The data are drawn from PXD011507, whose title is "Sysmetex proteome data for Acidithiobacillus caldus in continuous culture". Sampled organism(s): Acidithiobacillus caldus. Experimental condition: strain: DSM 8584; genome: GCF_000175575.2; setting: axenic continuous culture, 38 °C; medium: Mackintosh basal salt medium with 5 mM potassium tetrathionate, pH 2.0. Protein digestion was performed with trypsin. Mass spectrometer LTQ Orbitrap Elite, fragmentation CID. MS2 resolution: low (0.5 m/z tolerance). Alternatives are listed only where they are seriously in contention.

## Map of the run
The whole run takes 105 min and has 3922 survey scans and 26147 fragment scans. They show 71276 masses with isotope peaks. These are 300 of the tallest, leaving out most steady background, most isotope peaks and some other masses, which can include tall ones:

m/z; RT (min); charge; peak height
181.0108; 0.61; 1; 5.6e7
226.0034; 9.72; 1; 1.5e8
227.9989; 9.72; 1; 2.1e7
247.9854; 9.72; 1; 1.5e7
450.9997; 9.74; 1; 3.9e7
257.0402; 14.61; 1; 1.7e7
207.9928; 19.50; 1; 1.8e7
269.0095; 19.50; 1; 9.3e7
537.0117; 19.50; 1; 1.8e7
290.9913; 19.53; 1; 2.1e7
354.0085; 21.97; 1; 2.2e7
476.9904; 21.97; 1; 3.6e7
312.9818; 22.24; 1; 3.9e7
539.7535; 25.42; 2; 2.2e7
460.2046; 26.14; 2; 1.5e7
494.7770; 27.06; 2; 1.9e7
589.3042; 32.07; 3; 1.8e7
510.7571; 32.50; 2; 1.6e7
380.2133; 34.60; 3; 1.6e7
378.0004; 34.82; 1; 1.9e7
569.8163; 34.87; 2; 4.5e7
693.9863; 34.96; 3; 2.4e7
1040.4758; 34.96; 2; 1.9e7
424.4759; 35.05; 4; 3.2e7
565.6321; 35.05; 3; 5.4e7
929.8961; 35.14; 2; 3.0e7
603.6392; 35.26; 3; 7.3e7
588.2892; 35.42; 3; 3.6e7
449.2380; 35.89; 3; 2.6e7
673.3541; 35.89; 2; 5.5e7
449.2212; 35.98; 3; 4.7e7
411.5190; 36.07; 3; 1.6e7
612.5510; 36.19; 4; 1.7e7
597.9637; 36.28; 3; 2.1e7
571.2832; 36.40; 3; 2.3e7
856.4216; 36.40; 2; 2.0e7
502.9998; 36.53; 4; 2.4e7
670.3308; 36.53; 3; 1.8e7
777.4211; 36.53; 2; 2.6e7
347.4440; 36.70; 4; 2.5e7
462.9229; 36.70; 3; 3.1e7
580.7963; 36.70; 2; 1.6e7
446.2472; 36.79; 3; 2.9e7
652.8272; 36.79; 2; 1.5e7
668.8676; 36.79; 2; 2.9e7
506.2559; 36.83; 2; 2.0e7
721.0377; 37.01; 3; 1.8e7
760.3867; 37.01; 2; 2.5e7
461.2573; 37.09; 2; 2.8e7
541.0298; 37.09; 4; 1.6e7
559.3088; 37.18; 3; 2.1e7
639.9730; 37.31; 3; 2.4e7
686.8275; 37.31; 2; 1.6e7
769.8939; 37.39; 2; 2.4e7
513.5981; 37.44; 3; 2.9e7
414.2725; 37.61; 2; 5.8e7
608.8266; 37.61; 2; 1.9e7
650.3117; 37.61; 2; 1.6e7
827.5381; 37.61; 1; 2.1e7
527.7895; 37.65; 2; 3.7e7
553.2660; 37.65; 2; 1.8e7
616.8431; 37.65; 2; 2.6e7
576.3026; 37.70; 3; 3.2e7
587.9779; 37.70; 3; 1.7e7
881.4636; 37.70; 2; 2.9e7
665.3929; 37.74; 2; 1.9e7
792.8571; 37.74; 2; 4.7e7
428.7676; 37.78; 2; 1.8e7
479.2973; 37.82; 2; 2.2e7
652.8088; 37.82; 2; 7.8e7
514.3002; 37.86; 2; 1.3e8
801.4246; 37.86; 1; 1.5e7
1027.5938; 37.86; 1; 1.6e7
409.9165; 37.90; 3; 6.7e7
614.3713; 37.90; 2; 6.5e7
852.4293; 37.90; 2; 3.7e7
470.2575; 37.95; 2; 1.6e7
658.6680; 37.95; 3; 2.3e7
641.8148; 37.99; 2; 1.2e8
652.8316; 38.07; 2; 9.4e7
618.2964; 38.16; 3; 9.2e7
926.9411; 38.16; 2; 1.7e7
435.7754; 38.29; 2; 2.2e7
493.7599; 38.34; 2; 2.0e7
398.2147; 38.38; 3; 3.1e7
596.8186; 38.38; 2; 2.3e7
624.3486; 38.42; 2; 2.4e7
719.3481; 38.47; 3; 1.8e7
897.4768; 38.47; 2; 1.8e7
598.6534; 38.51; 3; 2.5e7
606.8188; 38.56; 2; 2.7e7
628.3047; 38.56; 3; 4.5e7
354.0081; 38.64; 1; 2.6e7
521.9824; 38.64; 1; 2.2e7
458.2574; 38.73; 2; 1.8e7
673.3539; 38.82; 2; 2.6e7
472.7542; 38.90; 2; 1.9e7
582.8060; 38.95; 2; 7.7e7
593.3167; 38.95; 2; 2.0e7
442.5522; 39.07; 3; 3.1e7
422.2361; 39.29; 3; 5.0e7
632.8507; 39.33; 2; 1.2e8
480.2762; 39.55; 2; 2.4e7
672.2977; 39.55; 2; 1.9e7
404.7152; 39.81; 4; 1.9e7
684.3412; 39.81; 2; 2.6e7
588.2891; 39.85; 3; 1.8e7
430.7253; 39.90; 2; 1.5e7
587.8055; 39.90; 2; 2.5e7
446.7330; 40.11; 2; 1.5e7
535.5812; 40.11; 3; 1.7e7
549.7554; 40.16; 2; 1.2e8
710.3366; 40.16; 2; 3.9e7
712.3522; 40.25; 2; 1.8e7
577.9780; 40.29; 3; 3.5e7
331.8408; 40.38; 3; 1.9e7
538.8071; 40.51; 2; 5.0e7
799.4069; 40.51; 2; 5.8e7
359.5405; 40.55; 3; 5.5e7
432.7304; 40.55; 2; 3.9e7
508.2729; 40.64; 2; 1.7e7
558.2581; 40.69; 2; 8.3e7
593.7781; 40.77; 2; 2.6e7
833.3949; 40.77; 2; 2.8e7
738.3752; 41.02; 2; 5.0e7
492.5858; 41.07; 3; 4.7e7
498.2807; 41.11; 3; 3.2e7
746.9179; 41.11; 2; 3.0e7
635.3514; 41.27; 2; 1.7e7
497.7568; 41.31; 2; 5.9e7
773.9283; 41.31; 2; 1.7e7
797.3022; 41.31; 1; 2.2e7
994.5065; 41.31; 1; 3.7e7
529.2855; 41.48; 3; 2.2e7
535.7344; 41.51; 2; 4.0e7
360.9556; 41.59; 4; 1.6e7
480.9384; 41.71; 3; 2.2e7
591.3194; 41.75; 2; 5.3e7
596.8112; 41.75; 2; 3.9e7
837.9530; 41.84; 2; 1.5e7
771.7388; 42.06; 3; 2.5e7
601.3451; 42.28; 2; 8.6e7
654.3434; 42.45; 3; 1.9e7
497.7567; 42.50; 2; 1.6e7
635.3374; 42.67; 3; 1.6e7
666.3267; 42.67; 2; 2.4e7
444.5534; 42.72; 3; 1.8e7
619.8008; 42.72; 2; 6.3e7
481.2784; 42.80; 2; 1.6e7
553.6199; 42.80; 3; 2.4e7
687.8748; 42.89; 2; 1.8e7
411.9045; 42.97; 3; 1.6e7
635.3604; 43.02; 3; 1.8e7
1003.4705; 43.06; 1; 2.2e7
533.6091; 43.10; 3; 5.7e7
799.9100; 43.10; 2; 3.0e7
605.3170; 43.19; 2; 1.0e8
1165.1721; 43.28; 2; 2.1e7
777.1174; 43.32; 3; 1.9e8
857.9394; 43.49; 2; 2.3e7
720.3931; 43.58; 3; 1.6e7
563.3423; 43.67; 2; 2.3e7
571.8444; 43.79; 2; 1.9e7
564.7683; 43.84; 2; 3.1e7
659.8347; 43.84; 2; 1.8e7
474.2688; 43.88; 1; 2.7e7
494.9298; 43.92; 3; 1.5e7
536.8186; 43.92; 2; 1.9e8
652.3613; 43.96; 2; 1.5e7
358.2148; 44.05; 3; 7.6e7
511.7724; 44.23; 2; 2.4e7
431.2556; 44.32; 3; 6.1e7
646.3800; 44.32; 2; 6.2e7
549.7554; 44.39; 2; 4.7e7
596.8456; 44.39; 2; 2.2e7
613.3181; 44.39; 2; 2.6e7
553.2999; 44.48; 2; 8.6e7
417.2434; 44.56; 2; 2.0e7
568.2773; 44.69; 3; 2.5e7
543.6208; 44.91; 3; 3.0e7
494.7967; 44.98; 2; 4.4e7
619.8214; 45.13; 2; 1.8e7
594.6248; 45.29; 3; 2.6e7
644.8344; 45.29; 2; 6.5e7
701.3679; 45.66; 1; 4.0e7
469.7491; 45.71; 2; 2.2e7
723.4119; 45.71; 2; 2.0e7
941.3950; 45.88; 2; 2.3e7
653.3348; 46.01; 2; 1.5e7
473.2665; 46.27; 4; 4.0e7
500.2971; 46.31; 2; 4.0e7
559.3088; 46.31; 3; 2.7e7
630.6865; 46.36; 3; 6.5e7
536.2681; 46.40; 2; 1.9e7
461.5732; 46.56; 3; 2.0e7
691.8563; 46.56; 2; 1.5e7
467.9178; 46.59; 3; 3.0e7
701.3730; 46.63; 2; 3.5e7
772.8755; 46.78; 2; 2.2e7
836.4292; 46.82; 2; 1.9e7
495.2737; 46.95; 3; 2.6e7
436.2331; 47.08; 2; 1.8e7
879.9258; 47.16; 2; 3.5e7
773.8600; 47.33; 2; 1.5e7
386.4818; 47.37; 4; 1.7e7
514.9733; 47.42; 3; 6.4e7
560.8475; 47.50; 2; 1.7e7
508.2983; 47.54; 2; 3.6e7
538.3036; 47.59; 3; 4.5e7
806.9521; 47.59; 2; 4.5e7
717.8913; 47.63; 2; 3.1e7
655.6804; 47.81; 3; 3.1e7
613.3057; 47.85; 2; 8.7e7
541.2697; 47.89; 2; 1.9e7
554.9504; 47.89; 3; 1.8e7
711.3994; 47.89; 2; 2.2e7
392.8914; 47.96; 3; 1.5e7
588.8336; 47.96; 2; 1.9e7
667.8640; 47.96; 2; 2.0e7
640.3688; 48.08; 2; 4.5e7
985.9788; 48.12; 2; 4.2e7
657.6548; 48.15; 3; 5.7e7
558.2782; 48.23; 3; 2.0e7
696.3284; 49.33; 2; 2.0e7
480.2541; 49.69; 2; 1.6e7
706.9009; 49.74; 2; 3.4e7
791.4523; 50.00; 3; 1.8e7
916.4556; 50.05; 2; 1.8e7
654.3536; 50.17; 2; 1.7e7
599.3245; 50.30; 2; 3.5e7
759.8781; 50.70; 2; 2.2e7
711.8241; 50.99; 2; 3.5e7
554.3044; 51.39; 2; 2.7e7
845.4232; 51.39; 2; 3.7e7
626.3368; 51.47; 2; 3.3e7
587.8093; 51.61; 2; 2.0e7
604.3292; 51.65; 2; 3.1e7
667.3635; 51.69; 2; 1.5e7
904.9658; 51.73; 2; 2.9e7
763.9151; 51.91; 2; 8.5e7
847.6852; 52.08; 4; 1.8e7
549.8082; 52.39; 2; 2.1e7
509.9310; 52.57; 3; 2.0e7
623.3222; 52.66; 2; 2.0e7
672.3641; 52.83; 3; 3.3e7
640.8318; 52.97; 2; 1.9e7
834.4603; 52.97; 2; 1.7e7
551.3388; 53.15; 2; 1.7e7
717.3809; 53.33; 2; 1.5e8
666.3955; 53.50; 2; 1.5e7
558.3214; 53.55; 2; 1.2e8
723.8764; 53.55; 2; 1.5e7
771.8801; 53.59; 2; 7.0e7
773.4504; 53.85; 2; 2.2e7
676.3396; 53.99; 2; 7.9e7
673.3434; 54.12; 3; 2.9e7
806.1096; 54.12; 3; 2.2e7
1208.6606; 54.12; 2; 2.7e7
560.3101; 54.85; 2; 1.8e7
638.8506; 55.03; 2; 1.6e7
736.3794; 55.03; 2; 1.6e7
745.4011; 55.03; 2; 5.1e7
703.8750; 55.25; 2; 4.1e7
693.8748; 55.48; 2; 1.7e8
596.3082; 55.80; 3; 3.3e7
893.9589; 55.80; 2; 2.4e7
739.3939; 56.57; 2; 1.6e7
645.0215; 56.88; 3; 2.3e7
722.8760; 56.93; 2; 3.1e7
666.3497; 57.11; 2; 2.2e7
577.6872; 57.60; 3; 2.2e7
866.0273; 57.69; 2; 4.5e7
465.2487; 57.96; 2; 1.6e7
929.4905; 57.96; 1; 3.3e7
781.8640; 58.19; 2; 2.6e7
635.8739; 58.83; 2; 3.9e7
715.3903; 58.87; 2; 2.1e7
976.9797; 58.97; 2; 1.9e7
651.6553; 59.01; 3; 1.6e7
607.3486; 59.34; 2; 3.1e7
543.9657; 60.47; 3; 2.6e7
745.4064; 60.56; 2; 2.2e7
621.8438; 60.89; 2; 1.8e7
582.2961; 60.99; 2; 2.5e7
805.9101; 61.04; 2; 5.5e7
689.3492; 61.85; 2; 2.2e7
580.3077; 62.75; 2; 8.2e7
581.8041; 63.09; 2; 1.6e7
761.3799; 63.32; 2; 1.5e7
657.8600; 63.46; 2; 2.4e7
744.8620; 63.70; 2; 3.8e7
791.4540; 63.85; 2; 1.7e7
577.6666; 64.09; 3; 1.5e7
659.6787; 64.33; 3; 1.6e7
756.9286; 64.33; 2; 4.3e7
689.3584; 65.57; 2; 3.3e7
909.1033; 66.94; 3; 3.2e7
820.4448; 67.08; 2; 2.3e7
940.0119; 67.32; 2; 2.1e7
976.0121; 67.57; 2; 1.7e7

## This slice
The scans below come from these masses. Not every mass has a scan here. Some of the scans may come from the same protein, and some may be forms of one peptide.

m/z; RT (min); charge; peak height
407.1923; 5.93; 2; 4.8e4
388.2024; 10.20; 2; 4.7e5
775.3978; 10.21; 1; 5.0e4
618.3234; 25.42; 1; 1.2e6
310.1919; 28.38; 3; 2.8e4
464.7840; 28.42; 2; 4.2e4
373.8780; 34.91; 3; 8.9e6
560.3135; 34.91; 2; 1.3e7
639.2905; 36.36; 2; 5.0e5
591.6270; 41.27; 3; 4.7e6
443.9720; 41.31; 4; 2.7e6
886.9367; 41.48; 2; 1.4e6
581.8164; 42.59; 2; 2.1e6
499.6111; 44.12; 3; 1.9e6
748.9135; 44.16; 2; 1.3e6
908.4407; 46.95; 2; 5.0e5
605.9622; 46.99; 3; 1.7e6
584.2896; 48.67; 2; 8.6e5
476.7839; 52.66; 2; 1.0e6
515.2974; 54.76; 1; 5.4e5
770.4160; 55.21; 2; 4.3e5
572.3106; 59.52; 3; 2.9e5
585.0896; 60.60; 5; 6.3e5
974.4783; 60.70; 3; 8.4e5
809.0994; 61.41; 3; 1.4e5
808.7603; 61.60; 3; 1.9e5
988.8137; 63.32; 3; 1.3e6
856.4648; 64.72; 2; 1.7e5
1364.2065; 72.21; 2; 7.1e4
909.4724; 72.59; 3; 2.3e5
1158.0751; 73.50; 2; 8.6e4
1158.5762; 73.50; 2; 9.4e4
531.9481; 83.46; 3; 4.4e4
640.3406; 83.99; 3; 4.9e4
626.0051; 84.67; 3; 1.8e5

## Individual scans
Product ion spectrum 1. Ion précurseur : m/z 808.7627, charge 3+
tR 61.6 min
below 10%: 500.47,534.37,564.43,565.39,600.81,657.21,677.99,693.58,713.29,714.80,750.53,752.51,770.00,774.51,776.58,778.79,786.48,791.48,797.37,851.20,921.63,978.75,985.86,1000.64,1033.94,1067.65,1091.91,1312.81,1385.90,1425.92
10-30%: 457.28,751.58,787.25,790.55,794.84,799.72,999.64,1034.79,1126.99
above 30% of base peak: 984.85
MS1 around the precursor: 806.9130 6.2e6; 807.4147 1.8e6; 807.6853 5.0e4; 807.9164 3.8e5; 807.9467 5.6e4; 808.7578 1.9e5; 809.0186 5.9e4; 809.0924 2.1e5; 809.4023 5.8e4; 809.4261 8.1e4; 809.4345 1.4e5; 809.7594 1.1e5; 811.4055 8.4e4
Interpreted peaks: y6 774.51 | y17^2 978.75 | y18^2 1034.79 | y19^2 1091.91 | y20^2 1126.99 | b13 1312.81 | b14^2 or y12^2 713.29 | y8 or b10 999.64
Assignment: GNAIIDMGRAEAILPKEEMIPR
Reliability: 0.90

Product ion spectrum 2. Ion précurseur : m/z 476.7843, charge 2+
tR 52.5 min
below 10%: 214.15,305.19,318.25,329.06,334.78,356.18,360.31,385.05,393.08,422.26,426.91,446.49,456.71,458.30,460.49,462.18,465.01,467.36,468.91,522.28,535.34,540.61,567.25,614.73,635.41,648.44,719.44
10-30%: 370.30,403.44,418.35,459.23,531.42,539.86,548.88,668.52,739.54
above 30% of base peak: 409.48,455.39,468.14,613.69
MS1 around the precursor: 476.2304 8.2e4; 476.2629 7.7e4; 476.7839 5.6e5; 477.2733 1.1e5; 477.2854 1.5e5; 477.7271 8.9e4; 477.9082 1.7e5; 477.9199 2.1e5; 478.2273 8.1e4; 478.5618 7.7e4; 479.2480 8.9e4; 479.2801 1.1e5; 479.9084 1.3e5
Interpreted peaks: y3 305.19 | y4 418.35 | y5 531.42 | y6 668.52 | y6^2 334.78 | y7 739.54 | y7^2 370.30 | y8^2 426.91 | b2 214.15 | b4 422.26 | b5 535.34 | b6 648.44 | b7 719.44 | precursor-H2O^2 468.14
Assignment: (carb)-GLAHLLASK
Reliability: 0.75

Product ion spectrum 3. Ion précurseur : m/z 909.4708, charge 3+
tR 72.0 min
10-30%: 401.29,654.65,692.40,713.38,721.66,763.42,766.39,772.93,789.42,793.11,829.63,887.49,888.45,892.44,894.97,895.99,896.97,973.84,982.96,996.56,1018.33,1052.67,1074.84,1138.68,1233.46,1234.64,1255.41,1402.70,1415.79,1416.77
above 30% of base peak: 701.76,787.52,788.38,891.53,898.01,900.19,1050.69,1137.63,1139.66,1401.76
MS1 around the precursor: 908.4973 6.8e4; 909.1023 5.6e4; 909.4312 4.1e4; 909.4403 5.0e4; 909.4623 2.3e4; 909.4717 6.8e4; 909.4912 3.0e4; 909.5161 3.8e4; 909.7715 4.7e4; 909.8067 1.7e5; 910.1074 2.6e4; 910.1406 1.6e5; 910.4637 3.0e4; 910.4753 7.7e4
Interpreted peaks: y6 692.40 | y7 763.42 | y13 1401.76 | y13^2 701.76 | b9 996.56 | b18^2 982.96 | b19^2 1018.33 | b20^2 1074.84 | b12-H2O^2 654.65 | b18-H2O^2 973.84 | b23^2 or y11 1233.46 | y13 isotope 1402.70
Assignment: AIAREEQVVLSEPAEDLLALEGMDK
Reliability: 0.90

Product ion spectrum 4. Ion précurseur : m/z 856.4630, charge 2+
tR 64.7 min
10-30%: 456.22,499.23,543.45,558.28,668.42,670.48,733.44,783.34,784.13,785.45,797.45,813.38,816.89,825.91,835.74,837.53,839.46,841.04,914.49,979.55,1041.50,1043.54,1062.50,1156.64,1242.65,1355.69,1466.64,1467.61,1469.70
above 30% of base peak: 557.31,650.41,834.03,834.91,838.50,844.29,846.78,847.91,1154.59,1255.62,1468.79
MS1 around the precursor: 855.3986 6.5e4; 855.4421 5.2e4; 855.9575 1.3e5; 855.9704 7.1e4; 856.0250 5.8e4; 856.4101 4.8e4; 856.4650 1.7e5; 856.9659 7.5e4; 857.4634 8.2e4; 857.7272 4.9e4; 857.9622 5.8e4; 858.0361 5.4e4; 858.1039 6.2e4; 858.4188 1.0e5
Interpreted peaks: -
Assignment: no peptide assigned

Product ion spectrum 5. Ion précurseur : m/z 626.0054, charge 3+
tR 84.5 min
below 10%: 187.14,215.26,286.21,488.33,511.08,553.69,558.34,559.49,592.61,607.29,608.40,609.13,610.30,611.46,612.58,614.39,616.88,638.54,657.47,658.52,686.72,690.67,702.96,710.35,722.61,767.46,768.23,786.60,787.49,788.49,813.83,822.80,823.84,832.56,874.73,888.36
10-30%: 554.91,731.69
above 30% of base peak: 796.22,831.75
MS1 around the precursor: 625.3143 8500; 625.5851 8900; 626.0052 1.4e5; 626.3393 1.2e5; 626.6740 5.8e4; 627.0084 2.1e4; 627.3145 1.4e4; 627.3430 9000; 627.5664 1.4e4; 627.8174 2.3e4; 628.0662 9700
Interpreted peaks: y5 558.34 | y6 657.47 | y7 786.60 | y9^2 511.08 | y11^2 638.54 | y13^2 731.69 | y14^2 796.22 | y15^2 831.75 | y15^3 554.91 | b2 215.26 | b3 286.21 | b11^2 610.30 | b14^2 788.49 | a2 187.14 | y5 isotope 559.49
Assignment: TLAEGERVSFEVTRGPK
Reliability: 0.99

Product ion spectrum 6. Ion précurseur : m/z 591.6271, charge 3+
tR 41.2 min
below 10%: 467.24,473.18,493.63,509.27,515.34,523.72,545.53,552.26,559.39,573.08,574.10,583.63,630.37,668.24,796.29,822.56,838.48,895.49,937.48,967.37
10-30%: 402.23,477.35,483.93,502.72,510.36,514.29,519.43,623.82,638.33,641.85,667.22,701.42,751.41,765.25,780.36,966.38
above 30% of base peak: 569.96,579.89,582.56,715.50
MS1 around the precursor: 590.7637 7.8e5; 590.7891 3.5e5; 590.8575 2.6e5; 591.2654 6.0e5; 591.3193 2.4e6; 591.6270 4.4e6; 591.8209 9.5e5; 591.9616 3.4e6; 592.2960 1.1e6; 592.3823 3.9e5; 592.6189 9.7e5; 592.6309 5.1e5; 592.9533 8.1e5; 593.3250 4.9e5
Interpreted peaks: y5 509.27 | y6 638.33 | y7 751.41 | y10^2 523.72 | y12^2 641.85 | y13^2 715.50 | y13^3 477.35 | y14^2 765.25 | y14^3 510.36 | b4-H2O 473.18 | b8-H2O^2 467.24 | b9-H2O^2 502.72 | b10-H2O^2 559.39 | b11-H2O^2 623.82
Assignment: EDVFVHHSAIEGTGFK
Reliability: 0.99

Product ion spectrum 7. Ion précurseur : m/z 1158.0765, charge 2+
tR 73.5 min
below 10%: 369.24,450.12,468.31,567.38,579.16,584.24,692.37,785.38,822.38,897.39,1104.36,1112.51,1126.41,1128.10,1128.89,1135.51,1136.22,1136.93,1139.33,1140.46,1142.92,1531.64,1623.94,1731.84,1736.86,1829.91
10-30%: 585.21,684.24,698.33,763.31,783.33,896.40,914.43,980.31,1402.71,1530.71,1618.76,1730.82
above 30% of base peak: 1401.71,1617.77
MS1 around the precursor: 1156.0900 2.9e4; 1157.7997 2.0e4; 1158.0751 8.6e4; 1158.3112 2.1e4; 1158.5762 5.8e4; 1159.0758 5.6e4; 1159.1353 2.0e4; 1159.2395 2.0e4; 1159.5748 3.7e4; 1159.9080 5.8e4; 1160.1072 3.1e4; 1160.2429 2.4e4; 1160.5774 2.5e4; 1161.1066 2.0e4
Against scan 3, the neutral mass is about 411.25 Da lighter. Shared peaks include that scan's y6, y7 and y13. Moved by the same mass: scan 3's b9 to 585.21 (b5 here).
Interpreted peaks: y4 450.12 | y5 579.16 | y6 692.37 | y7 763.31 | y10 1104.36 | y13 1401.71 | y14 1530.71 | y15 1617.77 | y16 1730.82 | y17 1829.91 | b5 585.21 | b6 698.33 | b7 785.38 | b8 914.43 | b15 1623.94 | b16 1736.86 | b3-H2O 369.24 | b4-H2O 468.31 | b5-H2O 567.38 | b8-H2O 896.40 | y13 isotope 1402.71 | y14 isotope 1531.64 | y15 isotope 1618.76 | y16 isotope 1731.84
Assignment: EEQVVLSEPAEDLLALEGMDK
Reliability: 0.99

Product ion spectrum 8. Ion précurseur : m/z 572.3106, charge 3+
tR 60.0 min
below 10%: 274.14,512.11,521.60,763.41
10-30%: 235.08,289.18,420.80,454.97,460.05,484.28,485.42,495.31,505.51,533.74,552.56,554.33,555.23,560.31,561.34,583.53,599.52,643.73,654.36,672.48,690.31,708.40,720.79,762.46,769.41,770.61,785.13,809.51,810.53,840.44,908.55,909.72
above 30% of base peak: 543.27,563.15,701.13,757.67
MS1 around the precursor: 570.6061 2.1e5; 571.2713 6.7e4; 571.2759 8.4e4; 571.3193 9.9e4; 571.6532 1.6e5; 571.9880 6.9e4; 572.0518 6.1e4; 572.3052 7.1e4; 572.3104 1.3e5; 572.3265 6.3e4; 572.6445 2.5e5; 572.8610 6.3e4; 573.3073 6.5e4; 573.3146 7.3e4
Interpreted peaks: y4 484.28 | y6 654.36 | y7 769.41 | y8 840.44 | y8^2 420.80 | y14^3 543.27 | b5 599.52 | b6 762.46 | b14^2 785.13 | b6 isotope 763.41
Assignment: SRELLYLADAVAHEK
Reliability: 0.99

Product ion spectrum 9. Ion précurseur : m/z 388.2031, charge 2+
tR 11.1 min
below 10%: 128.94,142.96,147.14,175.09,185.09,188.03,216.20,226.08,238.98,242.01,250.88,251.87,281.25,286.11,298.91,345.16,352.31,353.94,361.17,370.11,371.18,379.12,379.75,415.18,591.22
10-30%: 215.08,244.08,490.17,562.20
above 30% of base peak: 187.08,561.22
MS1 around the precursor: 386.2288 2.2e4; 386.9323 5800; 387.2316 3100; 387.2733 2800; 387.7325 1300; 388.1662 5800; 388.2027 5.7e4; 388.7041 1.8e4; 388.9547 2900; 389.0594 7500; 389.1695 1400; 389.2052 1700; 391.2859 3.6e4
Interpreted peaks: y1 175.09 | y3 361.17 | y4 490.17 | y5 561.22 | b2 215.08 | b4 415.18 | a2 187.08 | precursor-H2O^2 379.12 | y5 isotope 562.20
Assignment: TLAEGER
Reliability: 0.98

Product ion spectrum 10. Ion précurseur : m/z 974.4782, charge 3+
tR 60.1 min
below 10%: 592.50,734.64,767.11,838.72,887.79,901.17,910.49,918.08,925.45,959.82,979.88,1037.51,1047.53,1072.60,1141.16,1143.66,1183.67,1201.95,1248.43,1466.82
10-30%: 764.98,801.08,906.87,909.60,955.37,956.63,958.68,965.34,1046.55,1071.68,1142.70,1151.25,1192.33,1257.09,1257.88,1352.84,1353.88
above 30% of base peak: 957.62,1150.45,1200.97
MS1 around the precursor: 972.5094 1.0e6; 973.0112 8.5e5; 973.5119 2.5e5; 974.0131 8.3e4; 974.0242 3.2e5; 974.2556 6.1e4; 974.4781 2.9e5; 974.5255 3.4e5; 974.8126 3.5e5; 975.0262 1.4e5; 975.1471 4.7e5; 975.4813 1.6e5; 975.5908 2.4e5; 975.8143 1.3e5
Interpreted peaks: y9 909.60 | y10 1046.55 | y11 1183.67 | y11^2 592.50 | y14^2 764.98 | y18^2 979.88 | y21^2 1150.45 | y21^3 767.11 | y22^2 1200.97 | y22^3 801.08 | y23^2 1257.09 | y23^3 838.72 | y25^3 906.87 | b21^2 1142.70 | y21-H2O^2 1141.16 | y23-H2O^2 1248.43 | y10 isotope 1047.53
Assignment: GFGFITPEDGKEDVFVHHSAIEGTGFK
Reliability: 0.90

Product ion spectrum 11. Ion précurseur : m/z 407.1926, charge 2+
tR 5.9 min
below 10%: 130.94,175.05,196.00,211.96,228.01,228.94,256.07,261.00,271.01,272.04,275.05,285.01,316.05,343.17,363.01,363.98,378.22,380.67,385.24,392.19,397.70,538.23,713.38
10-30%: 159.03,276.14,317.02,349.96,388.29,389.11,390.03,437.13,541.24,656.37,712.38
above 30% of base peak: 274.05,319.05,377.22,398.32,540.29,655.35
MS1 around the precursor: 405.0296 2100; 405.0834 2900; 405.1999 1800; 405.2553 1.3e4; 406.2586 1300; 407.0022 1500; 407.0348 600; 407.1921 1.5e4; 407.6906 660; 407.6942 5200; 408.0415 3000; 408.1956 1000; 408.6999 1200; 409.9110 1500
Interpreted peaks: y1 175.05 | y2 276.14 | y3 377.22 | y4 540.29 | y5 655.35 | y6 712.38 | b2 159.03 | b3 274.05 | b4 437.13 | b5 538.23 | b3-H2O 256.07 | precursor-H2O^2 398.32 | y3 isotope 378.22 | y4 isotope 541.24 | y5 isotope 656.37 | y6 isotope 713.38
Assignment: TGDYTTR
Reliability: 0.99

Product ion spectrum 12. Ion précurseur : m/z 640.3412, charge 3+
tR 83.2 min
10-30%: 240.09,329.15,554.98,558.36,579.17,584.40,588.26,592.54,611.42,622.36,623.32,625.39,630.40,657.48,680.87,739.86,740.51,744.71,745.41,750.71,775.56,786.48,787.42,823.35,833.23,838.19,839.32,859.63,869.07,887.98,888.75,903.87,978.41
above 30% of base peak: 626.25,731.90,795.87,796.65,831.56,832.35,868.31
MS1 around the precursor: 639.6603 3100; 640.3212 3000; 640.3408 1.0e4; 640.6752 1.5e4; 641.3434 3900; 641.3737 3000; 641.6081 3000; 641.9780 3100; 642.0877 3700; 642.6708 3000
Relative to scan 5, this peptide measures about 43.01 Da heavier. Shared peaks include scan 5's y5, y6, y7, y14^2 and y15^2. Moved by the same mass: that scan's b3 to 329.15.
Interpreted peaks: y5 558.36 | y6 657.48 | y7 786.48 | y14^2 795.87 | y15^2 831.56 | y16^2 887.98 | y16^3 592.54 | b3 329.15 | b2-H2O 240.09 | b6-H2O 626.25
Assignment: (carb)-TLAEGERVSFEVTRGPK
Reliability: 0.85

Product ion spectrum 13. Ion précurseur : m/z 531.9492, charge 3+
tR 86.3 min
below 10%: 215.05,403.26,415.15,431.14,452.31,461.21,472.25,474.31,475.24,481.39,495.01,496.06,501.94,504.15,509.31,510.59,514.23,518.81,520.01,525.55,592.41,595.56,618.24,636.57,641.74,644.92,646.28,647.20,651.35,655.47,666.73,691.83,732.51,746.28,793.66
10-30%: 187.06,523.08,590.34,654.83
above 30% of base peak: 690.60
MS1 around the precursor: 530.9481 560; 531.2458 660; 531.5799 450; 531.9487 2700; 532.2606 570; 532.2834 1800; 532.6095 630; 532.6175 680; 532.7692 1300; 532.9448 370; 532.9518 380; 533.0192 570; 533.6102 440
Compared with scan 5, the neutral mass is about 282.17 Da lighter. Recurring here: that scan's b2. Shifted by that mass, divided by the ion's charge: scan 5's y7 to 504.15 (y4 here), y13^2 to 590.34 (y10^2 here), y14^2 to 654.83 (y11^2 here), y15^2 to 690.60 (y12^2 here).
Interpreted peaks: y4 504.15 | y5 651.35 | y10^2 590.34 | y11^2 654.83 | y12^2 690.60 | b2 215.05 | b4 415.15 | a2 187.06
Assignment: TLAEGERVSFEVTR
Reliability: 0.90

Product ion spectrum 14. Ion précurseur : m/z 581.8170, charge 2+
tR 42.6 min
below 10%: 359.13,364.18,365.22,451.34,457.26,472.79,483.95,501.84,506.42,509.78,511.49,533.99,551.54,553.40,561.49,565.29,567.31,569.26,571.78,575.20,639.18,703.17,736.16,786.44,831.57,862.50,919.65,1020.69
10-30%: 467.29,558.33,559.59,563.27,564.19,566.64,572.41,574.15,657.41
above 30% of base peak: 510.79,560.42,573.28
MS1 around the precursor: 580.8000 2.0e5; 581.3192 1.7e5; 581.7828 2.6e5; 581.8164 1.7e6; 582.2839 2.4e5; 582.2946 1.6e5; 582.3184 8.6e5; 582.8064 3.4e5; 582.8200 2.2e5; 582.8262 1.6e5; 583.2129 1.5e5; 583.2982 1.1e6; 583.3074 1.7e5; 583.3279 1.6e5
Relative to scan 12, the neutral mass is about 756.38 Da lighter. Shared peaks include that scan's y5, y6 and y7.
Interpreted peaks: y4 457.26 | y5 558.33 | y6 657.41 | y7 786.44 | y8^2 467.29 | y9 1020.69 | y9^2 510.79 | b7 862.50 | b3-H2O 359.13 | precursor-H2O^2 573.28
Assignment: (carb)-VSFEVTRGPK
Reliability: 0.80

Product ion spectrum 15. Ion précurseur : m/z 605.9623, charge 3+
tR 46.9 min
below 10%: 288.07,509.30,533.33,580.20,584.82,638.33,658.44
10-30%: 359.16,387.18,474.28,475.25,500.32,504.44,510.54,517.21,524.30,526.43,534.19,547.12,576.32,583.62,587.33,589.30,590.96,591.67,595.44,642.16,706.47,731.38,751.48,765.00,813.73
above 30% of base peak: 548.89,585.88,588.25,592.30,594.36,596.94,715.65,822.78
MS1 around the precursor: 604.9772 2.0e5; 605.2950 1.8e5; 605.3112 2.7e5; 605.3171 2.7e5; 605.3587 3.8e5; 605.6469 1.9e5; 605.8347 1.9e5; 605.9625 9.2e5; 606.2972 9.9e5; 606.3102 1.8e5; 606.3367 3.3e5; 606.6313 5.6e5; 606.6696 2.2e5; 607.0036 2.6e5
Against scan 6, this peptide measures about 43.01 Da heavier. Recurring here: that scan's y5, y6, y7, y12^2, y13^2, y14^2 and y14^3.
Interpreted peaks: y5 509.30 | y6 638.33 | y7 751.48 | y11^2 592.30 | y12^2 642.16 | y13^2 715.65 | y14^2 765.00 | y14^3 510.54 | y15^2 822.78 | y15^3 548.89 | b2 288.07 | b3 387.18 | b4 534.19 | b9^2 533.33 | a3 359.16
Assignment: (carb)-EDVFVHHSAIEGTGFK
Reliability: 0.85

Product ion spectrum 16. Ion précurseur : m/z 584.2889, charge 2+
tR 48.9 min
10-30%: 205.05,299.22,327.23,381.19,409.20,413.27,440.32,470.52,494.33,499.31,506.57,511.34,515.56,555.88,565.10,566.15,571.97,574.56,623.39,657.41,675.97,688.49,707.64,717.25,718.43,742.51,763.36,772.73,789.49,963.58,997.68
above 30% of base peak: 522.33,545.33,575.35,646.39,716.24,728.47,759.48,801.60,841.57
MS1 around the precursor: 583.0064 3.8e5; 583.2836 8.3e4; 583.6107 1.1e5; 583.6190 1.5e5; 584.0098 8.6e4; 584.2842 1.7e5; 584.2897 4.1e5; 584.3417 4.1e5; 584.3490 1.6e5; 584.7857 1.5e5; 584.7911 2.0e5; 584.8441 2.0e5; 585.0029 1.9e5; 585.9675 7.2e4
Interpreted peaks: y5 545.33 | y6 646.39 | y7 759.48 | y9 963.58 | y10^2 555.88 | b2 205.05 | b4 409.20 | b5 522.33 | b6 623.39 | a4 381.19 | a5 494.33 | precursor-H2O^2 575.35
Assignment: GFGFITPEDGK
Reliability: 0.99

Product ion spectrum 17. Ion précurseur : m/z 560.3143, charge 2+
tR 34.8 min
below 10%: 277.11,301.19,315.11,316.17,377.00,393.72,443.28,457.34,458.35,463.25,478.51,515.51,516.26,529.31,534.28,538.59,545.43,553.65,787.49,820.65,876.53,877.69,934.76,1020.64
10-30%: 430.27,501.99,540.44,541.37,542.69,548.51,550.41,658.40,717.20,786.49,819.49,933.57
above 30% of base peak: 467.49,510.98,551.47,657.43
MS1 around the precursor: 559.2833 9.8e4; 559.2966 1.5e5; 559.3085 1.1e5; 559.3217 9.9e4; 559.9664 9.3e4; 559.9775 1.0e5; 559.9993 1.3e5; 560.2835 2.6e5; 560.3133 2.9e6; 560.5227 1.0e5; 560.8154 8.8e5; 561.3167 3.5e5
Compared with scan 5, this peptide measures about 756.38 Da lighter. Recurring here: that scan's y6, y7 and y9^2.
Interpreted peaks: y3 301.19 | y4 457.34 | y6 657.43 | y7 786.49 | y7^2 393.72 | y8 933.57 | y8^2 467.49 | y9 1020.64 | y9^2 510.98 | b4 463.25 | b7 819.49 | b8 876.53 | y5-H2O 540.44 | y5-NH3 541.37 | y9-H2O^2 501.99 | b3-H2O 316.17 | a5 534.28 | precursor-H2O^2 551.47 | y6 isotope 658.40 | y7 isotope 787.49 | b7 isotope 820.65 | b8 isotope 877.69 | y8 isotope 934.76
Assignment: VSFEVTRGPK
Reliability: 0.99

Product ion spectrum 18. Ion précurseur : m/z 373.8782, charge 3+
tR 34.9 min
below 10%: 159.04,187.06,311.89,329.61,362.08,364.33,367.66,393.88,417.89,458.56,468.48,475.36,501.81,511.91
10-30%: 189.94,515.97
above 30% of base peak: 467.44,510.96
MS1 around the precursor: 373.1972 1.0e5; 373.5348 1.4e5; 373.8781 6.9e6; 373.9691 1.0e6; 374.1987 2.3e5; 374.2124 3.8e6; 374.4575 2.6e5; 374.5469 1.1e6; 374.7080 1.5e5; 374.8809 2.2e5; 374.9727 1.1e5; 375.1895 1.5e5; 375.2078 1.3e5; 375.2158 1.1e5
The same neutral mass as scan 17, in a different charge state and at about the same time. Recurring here: scan 17's y7^2, y8^2 and y9^2.
Interpreted peaks: y6^2 329.61 | y7^2 393.88 | y8^2 467.44 | y9^2 510.96 | b2 187.06 | y9-H2O^2 501.81 | a2 159.04
Assignment: VSFEVTRGPK
Reliability: 0.90

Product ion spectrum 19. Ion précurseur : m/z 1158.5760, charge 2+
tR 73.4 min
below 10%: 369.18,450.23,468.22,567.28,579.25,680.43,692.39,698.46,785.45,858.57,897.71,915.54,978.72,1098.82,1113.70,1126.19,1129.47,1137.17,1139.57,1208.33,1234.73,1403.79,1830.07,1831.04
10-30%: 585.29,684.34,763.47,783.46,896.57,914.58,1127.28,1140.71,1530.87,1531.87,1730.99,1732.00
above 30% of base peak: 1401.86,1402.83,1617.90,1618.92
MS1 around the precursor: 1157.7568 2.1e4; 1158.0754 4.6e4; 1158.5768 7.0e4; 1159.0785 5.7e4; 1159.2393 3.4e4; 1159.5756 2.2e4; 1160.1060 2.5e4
Interpreted peaks: y4 450.23 | y5 579.25 | y6 692.39 | y7 763.47 | y13 1401.86 | y14 1530.87 | y15 1617.90 | y16 1730.99 | y17 1830.07 | b5 585.29 | b6 698.46 | b7 785.45 | b8 914.58 | y8-H2O 858.57 | b3-H2O 369.18 | b4-H2O 468.22 | b5-H2O 567.28 | b6-H2O 680.43 | b8-H2O 896.57 | b8-H2O isotope 897.71 | y13 isotope 1402.83 | y14 isotope 1531.87 | y15 isotope 1618.92 | y16 isotope 1732.00 | y17 isotope 1831.04
Assignment: EEQVVLSEPAEDLLALEGMDK at M+1
Reliability: 0.90

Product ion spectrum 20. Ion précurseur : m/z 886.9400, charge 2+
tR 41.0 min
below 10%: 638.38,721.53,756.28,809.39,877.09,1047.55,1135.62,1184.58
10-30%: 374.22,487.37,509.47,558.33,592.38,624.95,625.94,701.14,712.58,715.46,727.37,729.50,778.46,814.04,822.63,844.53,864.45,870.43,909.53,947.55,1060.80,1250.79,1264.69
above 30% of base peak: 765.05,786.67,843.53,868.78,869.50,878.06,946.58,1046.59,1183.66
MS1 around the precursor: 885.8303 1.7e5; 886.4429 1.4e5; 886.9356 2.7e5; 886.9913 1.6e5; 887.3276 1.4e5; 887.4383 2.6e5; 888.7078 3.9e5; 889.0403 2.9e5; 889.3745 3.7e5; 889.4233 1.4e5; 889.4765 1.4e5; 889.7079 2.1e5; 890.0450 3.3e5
Same neutral mass as scan 6, in a different charge state and at about the same time. The peaks in common include scan 6's y5, y6, y13^2 and y14^2.
Interpreted peaks: y5 509.47 | y6 638.38 | y9 909.53 | y10 1046.59 | y11 1183.66 | y11^2 592.38 | y13^2 715.46 | y14^2 765.05 | b6 727.37 | b7 864.45 | b10 1135.62 | b11 1264.69 | y15^2 or y8 822.63 | precursor-H2O^2 878.06 | y10 isotope 1047.55 | y11 isotope 1184.58
Assignment: EDVFVHHSAIEGTGFK
Reliability: 0.99

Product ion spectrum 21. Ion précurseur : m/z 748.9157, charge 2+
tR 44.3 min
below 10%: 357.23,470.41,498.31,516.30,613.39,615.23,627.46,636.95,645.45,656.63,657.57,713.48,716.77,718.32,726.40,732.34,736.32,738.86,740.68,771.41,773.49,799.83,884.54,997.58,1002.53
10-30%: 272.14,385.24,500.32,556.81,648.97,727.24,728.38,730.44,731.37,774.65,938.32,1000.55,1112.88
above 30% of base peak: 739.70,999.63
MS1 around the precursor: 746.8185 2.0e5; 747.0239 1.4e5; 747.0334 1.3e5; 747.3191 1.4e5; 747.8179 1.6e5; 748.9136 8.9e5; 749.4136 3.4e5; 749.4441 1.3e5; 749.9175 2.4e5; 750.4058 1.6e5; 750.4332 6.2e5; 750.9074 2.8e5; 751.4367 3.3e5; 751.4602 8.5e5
Interpreted peaks: y4 516.30 | y5 645.45 | y6 774.65 | y8 999.63 | y8^2 500.32 | y11^2 648.97 | y12^2 713.48 | y5-H2O 627.46 | y7-H2O 884.54 | a4 357.23 | a5 470.41 | b3 or y2 272.14 | b4 or y3 385.24 | y9^2 or b10^2 556.81 | y9 or b10 1112.88 | precursor-H2O^2 739.70 | y8 isotope 1000.55
Assignment: AEAILPKEEMIPR
Reliability: 0.99

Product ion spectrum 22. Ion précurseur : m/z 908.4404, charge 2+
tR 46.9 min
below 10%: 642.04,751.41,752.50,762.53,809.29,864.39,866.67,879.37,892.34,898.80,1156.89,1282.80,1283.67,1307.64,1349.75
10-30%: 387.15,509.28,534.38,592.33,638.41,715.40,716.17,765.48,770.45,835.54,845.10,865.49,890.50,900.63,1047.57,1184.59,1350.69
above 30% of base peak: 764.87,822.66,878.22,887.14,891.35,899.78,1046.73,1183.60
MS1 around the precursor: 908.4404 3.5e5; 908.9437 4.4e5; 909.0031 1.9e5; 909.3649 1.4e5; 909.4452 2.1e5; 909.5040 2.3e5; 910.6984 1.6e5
Same neutral mass as scan 15, in a different charge state and at about the same time. The peaks in common include that scan's b4, y5, y6, y7, y11^2, y12^2, y13^2 and y14^2.
Interpreted peaks: y5 509.28 | y6 638.41 | y7 751.41 | y8 822.66 | y10 1046.73 | y11 1183.60 | y11^2 592.33 | y12 1282.80 | y12^2 642.04 | y13^2 715.40 | y14^2 764.87 | b3 387.15 | b4 534.38 | b6 770.45 | b11 1307.64 | b15^2 835.54 | precursor-H2O^2 899.78 | y11 isotope 1184.59 | y12 isotope 1283.67
Assignment: (carb)-EDVFVHHSAIEGTGFK
Reliability: 0.85

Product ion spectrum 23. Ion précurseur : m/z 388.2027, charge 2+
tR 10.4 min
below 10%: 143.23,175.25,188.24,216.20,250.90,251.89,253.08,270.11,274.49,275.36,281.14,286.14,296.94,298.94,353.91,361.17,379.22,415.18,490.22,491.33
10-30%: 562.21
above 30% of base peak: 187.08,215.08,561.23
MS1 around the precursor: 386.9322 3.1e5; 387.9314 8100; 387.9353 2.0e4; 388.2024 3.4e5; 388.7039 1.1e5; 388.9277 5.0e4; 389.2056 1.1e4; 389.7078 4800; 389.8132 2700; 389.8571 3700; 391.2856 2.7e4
The same precursor as scan 9. Shared peaks include that scan's b2, b4, y3, y4 and y5.
Interpreted peaks: y3 361.17 | y4 490.22 | y5 561.23 | b2 215.08 | b4 415.18 | a2 187.08 | precursor-H2O^2 379.22 | y4 isotope 491.33 | y5 isotope 562.21
Assignment: TLAEGER
Reliability: 0.98

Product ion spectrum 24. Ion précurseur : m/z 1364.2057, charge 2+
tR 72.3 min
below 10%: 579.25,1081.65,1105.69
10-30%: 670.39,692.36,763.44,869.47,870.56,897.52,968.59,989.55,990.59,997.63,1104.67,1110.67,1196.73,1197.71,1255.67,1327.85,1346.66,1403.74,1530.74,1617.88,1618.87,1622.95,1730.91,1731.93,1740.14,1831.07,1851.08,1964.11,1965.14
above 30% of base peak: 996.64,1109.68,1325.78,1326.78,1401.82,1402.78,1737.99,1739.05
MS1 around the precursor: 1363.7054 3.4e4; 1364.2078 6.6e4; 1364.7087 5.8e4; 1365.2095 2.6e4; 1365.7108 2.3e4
Interpreted peaks: y5 579.25 | y6 692.36 | y7 763.44 | y9 989.55 | y10 1104.67 | y13 1401.82 | y14 1530.74 | y15 1617.88 | y16 1730.91 | b6 670.39 | b8 897.52 | b9 996.64 | b10 1109.68 | b11 1196.73 | b12 1325.78 | b15 1622.95 | b16 1737.99 | b17 1851.08 | b18 1964.11 | a9 968.59 | a10 1081.65 | a8 or b16^2 869.47 | y9 isotope 990.59 | b9 isotope 997.63 | y10 isotope 1105.69 | b10 isotope 1110.67 | b11 isotope 1197.71 | b12 isotope 1326.78 | y13 isotope 1402.78 | y15 isotope 1618.87 | y16 isotope 1731.93 | b16 isotope 1739.05 | b18 isotope 1965.14
Assignment: AIAREEQVVLSEPAEDLLALEGMDK at M+1
Reliability: 0.99

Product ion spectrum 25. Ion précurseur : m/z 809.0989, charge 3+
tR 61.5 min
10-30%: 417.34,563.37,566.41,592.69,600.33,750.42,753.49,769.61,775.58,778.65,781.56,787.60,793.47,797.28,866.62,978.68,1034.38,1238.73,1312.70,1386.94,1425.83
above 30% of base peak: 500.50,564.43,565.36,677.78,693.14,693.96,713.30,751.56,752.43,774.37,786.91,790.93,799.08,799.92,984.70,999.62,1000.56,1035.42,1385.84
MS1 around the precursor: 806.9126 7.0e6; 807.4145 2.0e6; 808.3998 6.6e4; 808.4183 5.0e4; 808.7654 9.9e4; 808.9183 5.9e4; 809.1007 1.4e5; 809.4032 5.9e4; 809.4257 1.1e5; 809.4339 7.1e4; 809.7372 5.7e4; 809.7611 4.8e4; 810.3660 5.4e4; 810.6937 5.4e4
Interpreted peaks: y6 774.37 | y8 999.62 | y17^2 978.68 | y18^2 1035.42 | b12^2 600.33 | b13 1312.70 | b10^2 or y8^2 500.50 | b14^2 or y12^2 713.30 | y12 or b14 1425.83 | y8 isotope 1000.56
Assignment: GNAIIDMGRAEAILPKEEMIPR at M+1
Reliability: 0.75

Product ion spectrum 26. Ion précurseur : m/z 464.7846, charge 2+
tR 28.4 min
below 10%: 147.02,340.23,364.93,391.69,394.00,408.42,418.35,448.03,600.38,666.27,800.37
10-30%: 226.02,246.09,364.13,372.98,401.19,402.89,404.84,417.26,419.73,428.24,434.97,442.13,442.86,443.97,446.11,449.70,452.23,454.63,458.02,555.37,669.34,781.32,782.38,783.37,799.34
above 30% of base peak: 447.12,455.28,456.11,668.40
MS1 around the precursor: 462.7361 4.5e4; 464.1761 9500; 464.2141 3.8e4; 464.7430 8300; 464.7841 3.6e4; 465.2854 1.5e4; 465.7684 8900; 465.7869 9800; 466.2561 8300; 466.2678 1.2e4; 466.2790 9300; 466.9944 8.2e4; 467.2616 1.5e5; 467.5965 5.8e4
Interpreted peaks: y1 147.02 | b4 442.13 | b5 555.37 | b6 668.40 | b7 782.38 | precursor-H2O^2 456.11 | b6 isotope 669.34
Assignment: ARDVLLNK
Reliability: 0.95

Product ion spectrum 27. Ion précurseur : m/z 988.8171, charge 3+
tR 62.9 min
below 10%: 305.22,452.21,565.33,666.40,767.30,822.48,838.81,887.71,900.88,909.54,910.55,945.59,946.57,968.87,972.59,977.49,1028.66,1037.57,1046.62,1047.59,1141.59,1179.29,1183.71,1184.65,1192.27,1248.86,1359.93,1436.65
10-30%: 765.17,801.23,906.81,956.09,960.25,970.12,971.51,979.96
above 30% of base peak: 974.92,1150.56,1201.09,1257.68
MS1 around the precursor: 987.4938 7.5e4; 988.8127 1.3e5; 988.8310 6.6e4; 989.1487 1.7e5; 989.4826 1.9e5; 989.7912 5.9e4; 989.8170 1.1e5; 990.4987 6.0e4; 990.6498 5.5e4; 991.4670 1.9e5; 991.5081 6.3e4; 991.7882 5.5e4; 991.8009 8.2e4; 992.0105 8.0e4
Interpreted peaks: y9 909.54 | y10 1046.62 | y11 1183.71 | y14^2 765.17 | y18^2 979.96 | y21^3 767.30 | y25^3 906.81 | b3 305.22 | b5 565.33 | b6 666.40 | b13 1436.65 | b17^2 960.25 | y4 or b4 452.21 | y23^3 or b23^3 838.81 | y9 isotope 910.55 | y10 isotope 1047.59 | y11 isotope 1184.65
Assignment: (carb)-GFGFITPEDGKEDVFVHHSAIEGTGFK
Reliability: 0.35

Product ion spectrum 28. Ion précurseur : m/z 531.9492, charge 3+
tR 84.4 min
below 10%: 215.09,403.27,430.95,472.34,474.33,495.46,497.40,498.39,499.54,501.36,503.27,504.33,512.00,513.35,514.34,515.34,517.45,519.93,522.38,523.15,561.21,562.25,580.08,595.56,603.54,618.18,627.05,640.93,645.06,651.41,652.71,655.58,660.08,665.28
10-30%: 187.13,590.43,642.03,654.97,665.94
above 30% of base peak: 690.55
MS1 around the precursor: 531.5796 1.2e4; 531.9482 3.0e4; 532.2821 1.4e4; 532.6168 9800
The same precursor as scan 13, but 2 min earlier. Shared peaks include scan 13's b2, y4, y5, y10^2, y11^2 and y12^2.
Interpreted peaks: y4 504.33 | y5 651.41 | y8^2 497.40 | y10^2 590.43 | y11^2 654.97 | y12^2 690.55 | b2 215.09 | a2 187.13
Assignment: TLAEGERVSFEVTR
Reliability: 0.99

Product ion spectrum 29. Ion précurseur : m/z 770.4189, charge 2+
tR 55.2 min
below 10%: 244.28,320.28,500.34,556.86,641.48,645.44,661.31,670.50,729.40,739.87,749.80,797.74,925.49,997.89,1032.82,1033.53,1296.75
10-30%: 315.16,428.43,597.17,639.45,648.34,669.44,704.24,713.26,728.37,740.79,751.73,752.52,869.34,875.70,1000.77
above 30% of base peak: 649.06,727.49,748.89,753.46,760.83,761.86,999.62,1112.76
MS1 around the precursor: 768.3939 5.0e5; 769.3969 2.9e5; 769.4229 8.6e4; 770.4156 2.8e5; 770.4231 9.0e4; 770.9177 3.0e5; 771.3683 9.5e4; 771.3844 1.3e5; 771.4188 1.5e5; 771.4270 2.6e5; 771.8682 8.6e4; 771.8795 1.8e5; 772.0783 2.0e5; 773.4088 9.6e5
Relative to scan 21, the neutral mass is about 43.01 Da heavier. Recurring here: that scan's y5, y8, y8^2 and y11^2.
Interpreted peaks: y5 645.44 | y8 999.62 | y8^2 500.34 | y9 1112.76 | y9^2 556.86 | y11 1296.75 | y11^2 649.06 | b2 244.28 | b3 315.16 | b4 428.43 | y8 isotope 1000.77
Assignment: (carb)-AEAILPKEEMIPR
Reliability: 0.85

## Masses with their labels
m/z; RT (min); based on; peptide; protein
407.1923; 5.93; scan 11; TGDYTTR; nusA
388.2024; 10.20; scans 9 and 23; TLAEGER; Cold-shock protein (A0A1E7YSM7)
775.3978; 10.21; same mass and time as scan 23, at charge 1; TLAEGER; Cold-shock protein (A0A1E7YSM7)
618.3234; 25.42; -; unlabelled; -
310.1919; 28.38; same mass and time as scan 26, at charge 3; ARDVLLNK; nusA
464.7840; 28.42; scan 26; ARDVLLNK; nusA
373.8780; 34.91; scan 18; VSFEVTRGPK; Cold-shock protein (A0A1E7YSM7)
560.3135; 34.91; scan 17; VSFEVTRGPK; Cold-shock protein (A0A1E7YSM7)
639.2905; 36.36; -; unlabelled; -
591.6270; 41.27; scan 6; EDVFVHHSAIEGTGFK; Cold-shock protein (A0A1E7YSM7)
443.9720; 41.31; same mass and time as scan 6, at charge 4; EDVFVHHSAIEGTGFK; Cold-shock protein (A0A1E7YSM7)
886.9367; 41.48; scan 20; EDVFVHHSAIEGTGFK; Cold-shock protein (A0A1E7YSM7)
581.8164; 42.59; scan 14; (carb)-VSFEVTRGPK (uncertain); Cold-shock protein (A0A1E7YSM7), if the peptide is right
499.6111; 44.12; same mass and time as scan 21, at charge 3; AEAILPKEEMIPR; nusA
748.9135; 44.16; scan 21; AEAILPKEEMIPR; nusA
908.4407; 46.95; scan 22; (carb)-EDVFVHHSAIEGTGFK; Cold-shock protein (A0A1E7YSM7)
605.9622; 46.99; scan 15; (carb)-EDVFVHHSAIEGTGFK; Cold-shock protein (A0A1E7YSM7)
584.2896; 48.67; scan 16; GFGFITPEDGK; Cold-shock protein (A0A1E7YSM7)
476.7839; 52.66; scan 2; (carb)-GLAHLLASK (uncertain); nusA, if the peptide is right
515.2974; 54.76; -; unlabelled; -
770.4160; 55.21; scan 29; (carb)-AEAILPKEEMIPR; nusA
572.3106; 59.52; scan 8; SRELLYLADAVAHEK; nusA
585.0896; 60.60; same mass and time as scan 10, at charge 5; GFGFITPEDGKEDVFVHHSAIEGTGFK; Cold-shock protein (A0A1E7YSM7)
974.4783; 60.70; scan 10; GFGFITPEDGKEDVFVHHSAIEGTGFK; Cold-shock protein (A0A1E7YSM7)
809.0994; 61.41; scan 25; GNAIIDMGRAEAILPKEEMIPR at M+1 (uncertain); nusA, if the peptide is right
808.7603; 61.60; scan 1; GNAIIDMGRAEAILPKEEMIPR; nusA
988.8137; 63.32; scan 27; (carb)-GFGFITPEDGKEDVFVHHSAIEGTGFK (only a guess); Cold-shock protein (A0A1E7YSM7), if the peptide is right
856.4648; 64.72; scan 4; unlabelled; -
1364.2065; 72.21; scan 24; AIAREEQVVLSEPAEDLLALEGMDK at M+1; nusA
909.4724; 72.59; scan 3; AIAREEQVVLSEPAEDLLALEGMDK; nusA
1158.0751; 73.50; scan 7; EEQVVLSEPAEDLLALEGMDK; nusA
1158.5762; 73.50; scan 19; EEQVVLSEPAEDLLALEGMDK at M+1; nusA
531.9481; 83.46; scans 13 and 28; TLAEGERVSFEVTR; Cold-shock protein (A0A1E7YSM7)
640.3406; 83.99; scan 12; (carb)-TLAEGERVSFEVTRGPK; Cold-shock protein (A0A1E7YSM7)
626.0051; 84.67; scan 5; TLAEGERVSFEVTRGPK; Cold-shock protein (A0A1E7YSM7)

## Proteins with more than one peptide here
- Scans 1, 3, 7, 8, 11, 19, 21, 24, 26 and 29: 7 peptides of Transcription termination/antitermination protein NusA (nusA, A0A1E7YJS0). These scans cover residues 2-16, 53-59, 151-172 and 412-444 of its 493 residues. Scans 2 and 25 may belong here too.
- Scans 5, 6, 9, 10, 12, 13, 15, 16, 17, 18, 20, 22, 23 and 28: 7 peptides of Cold-shock protein (BAE27_08715, A0A1E7YSM7). These scans cover residues 14-57 of its 67 residues. Scans 14 and 27 may belong here too.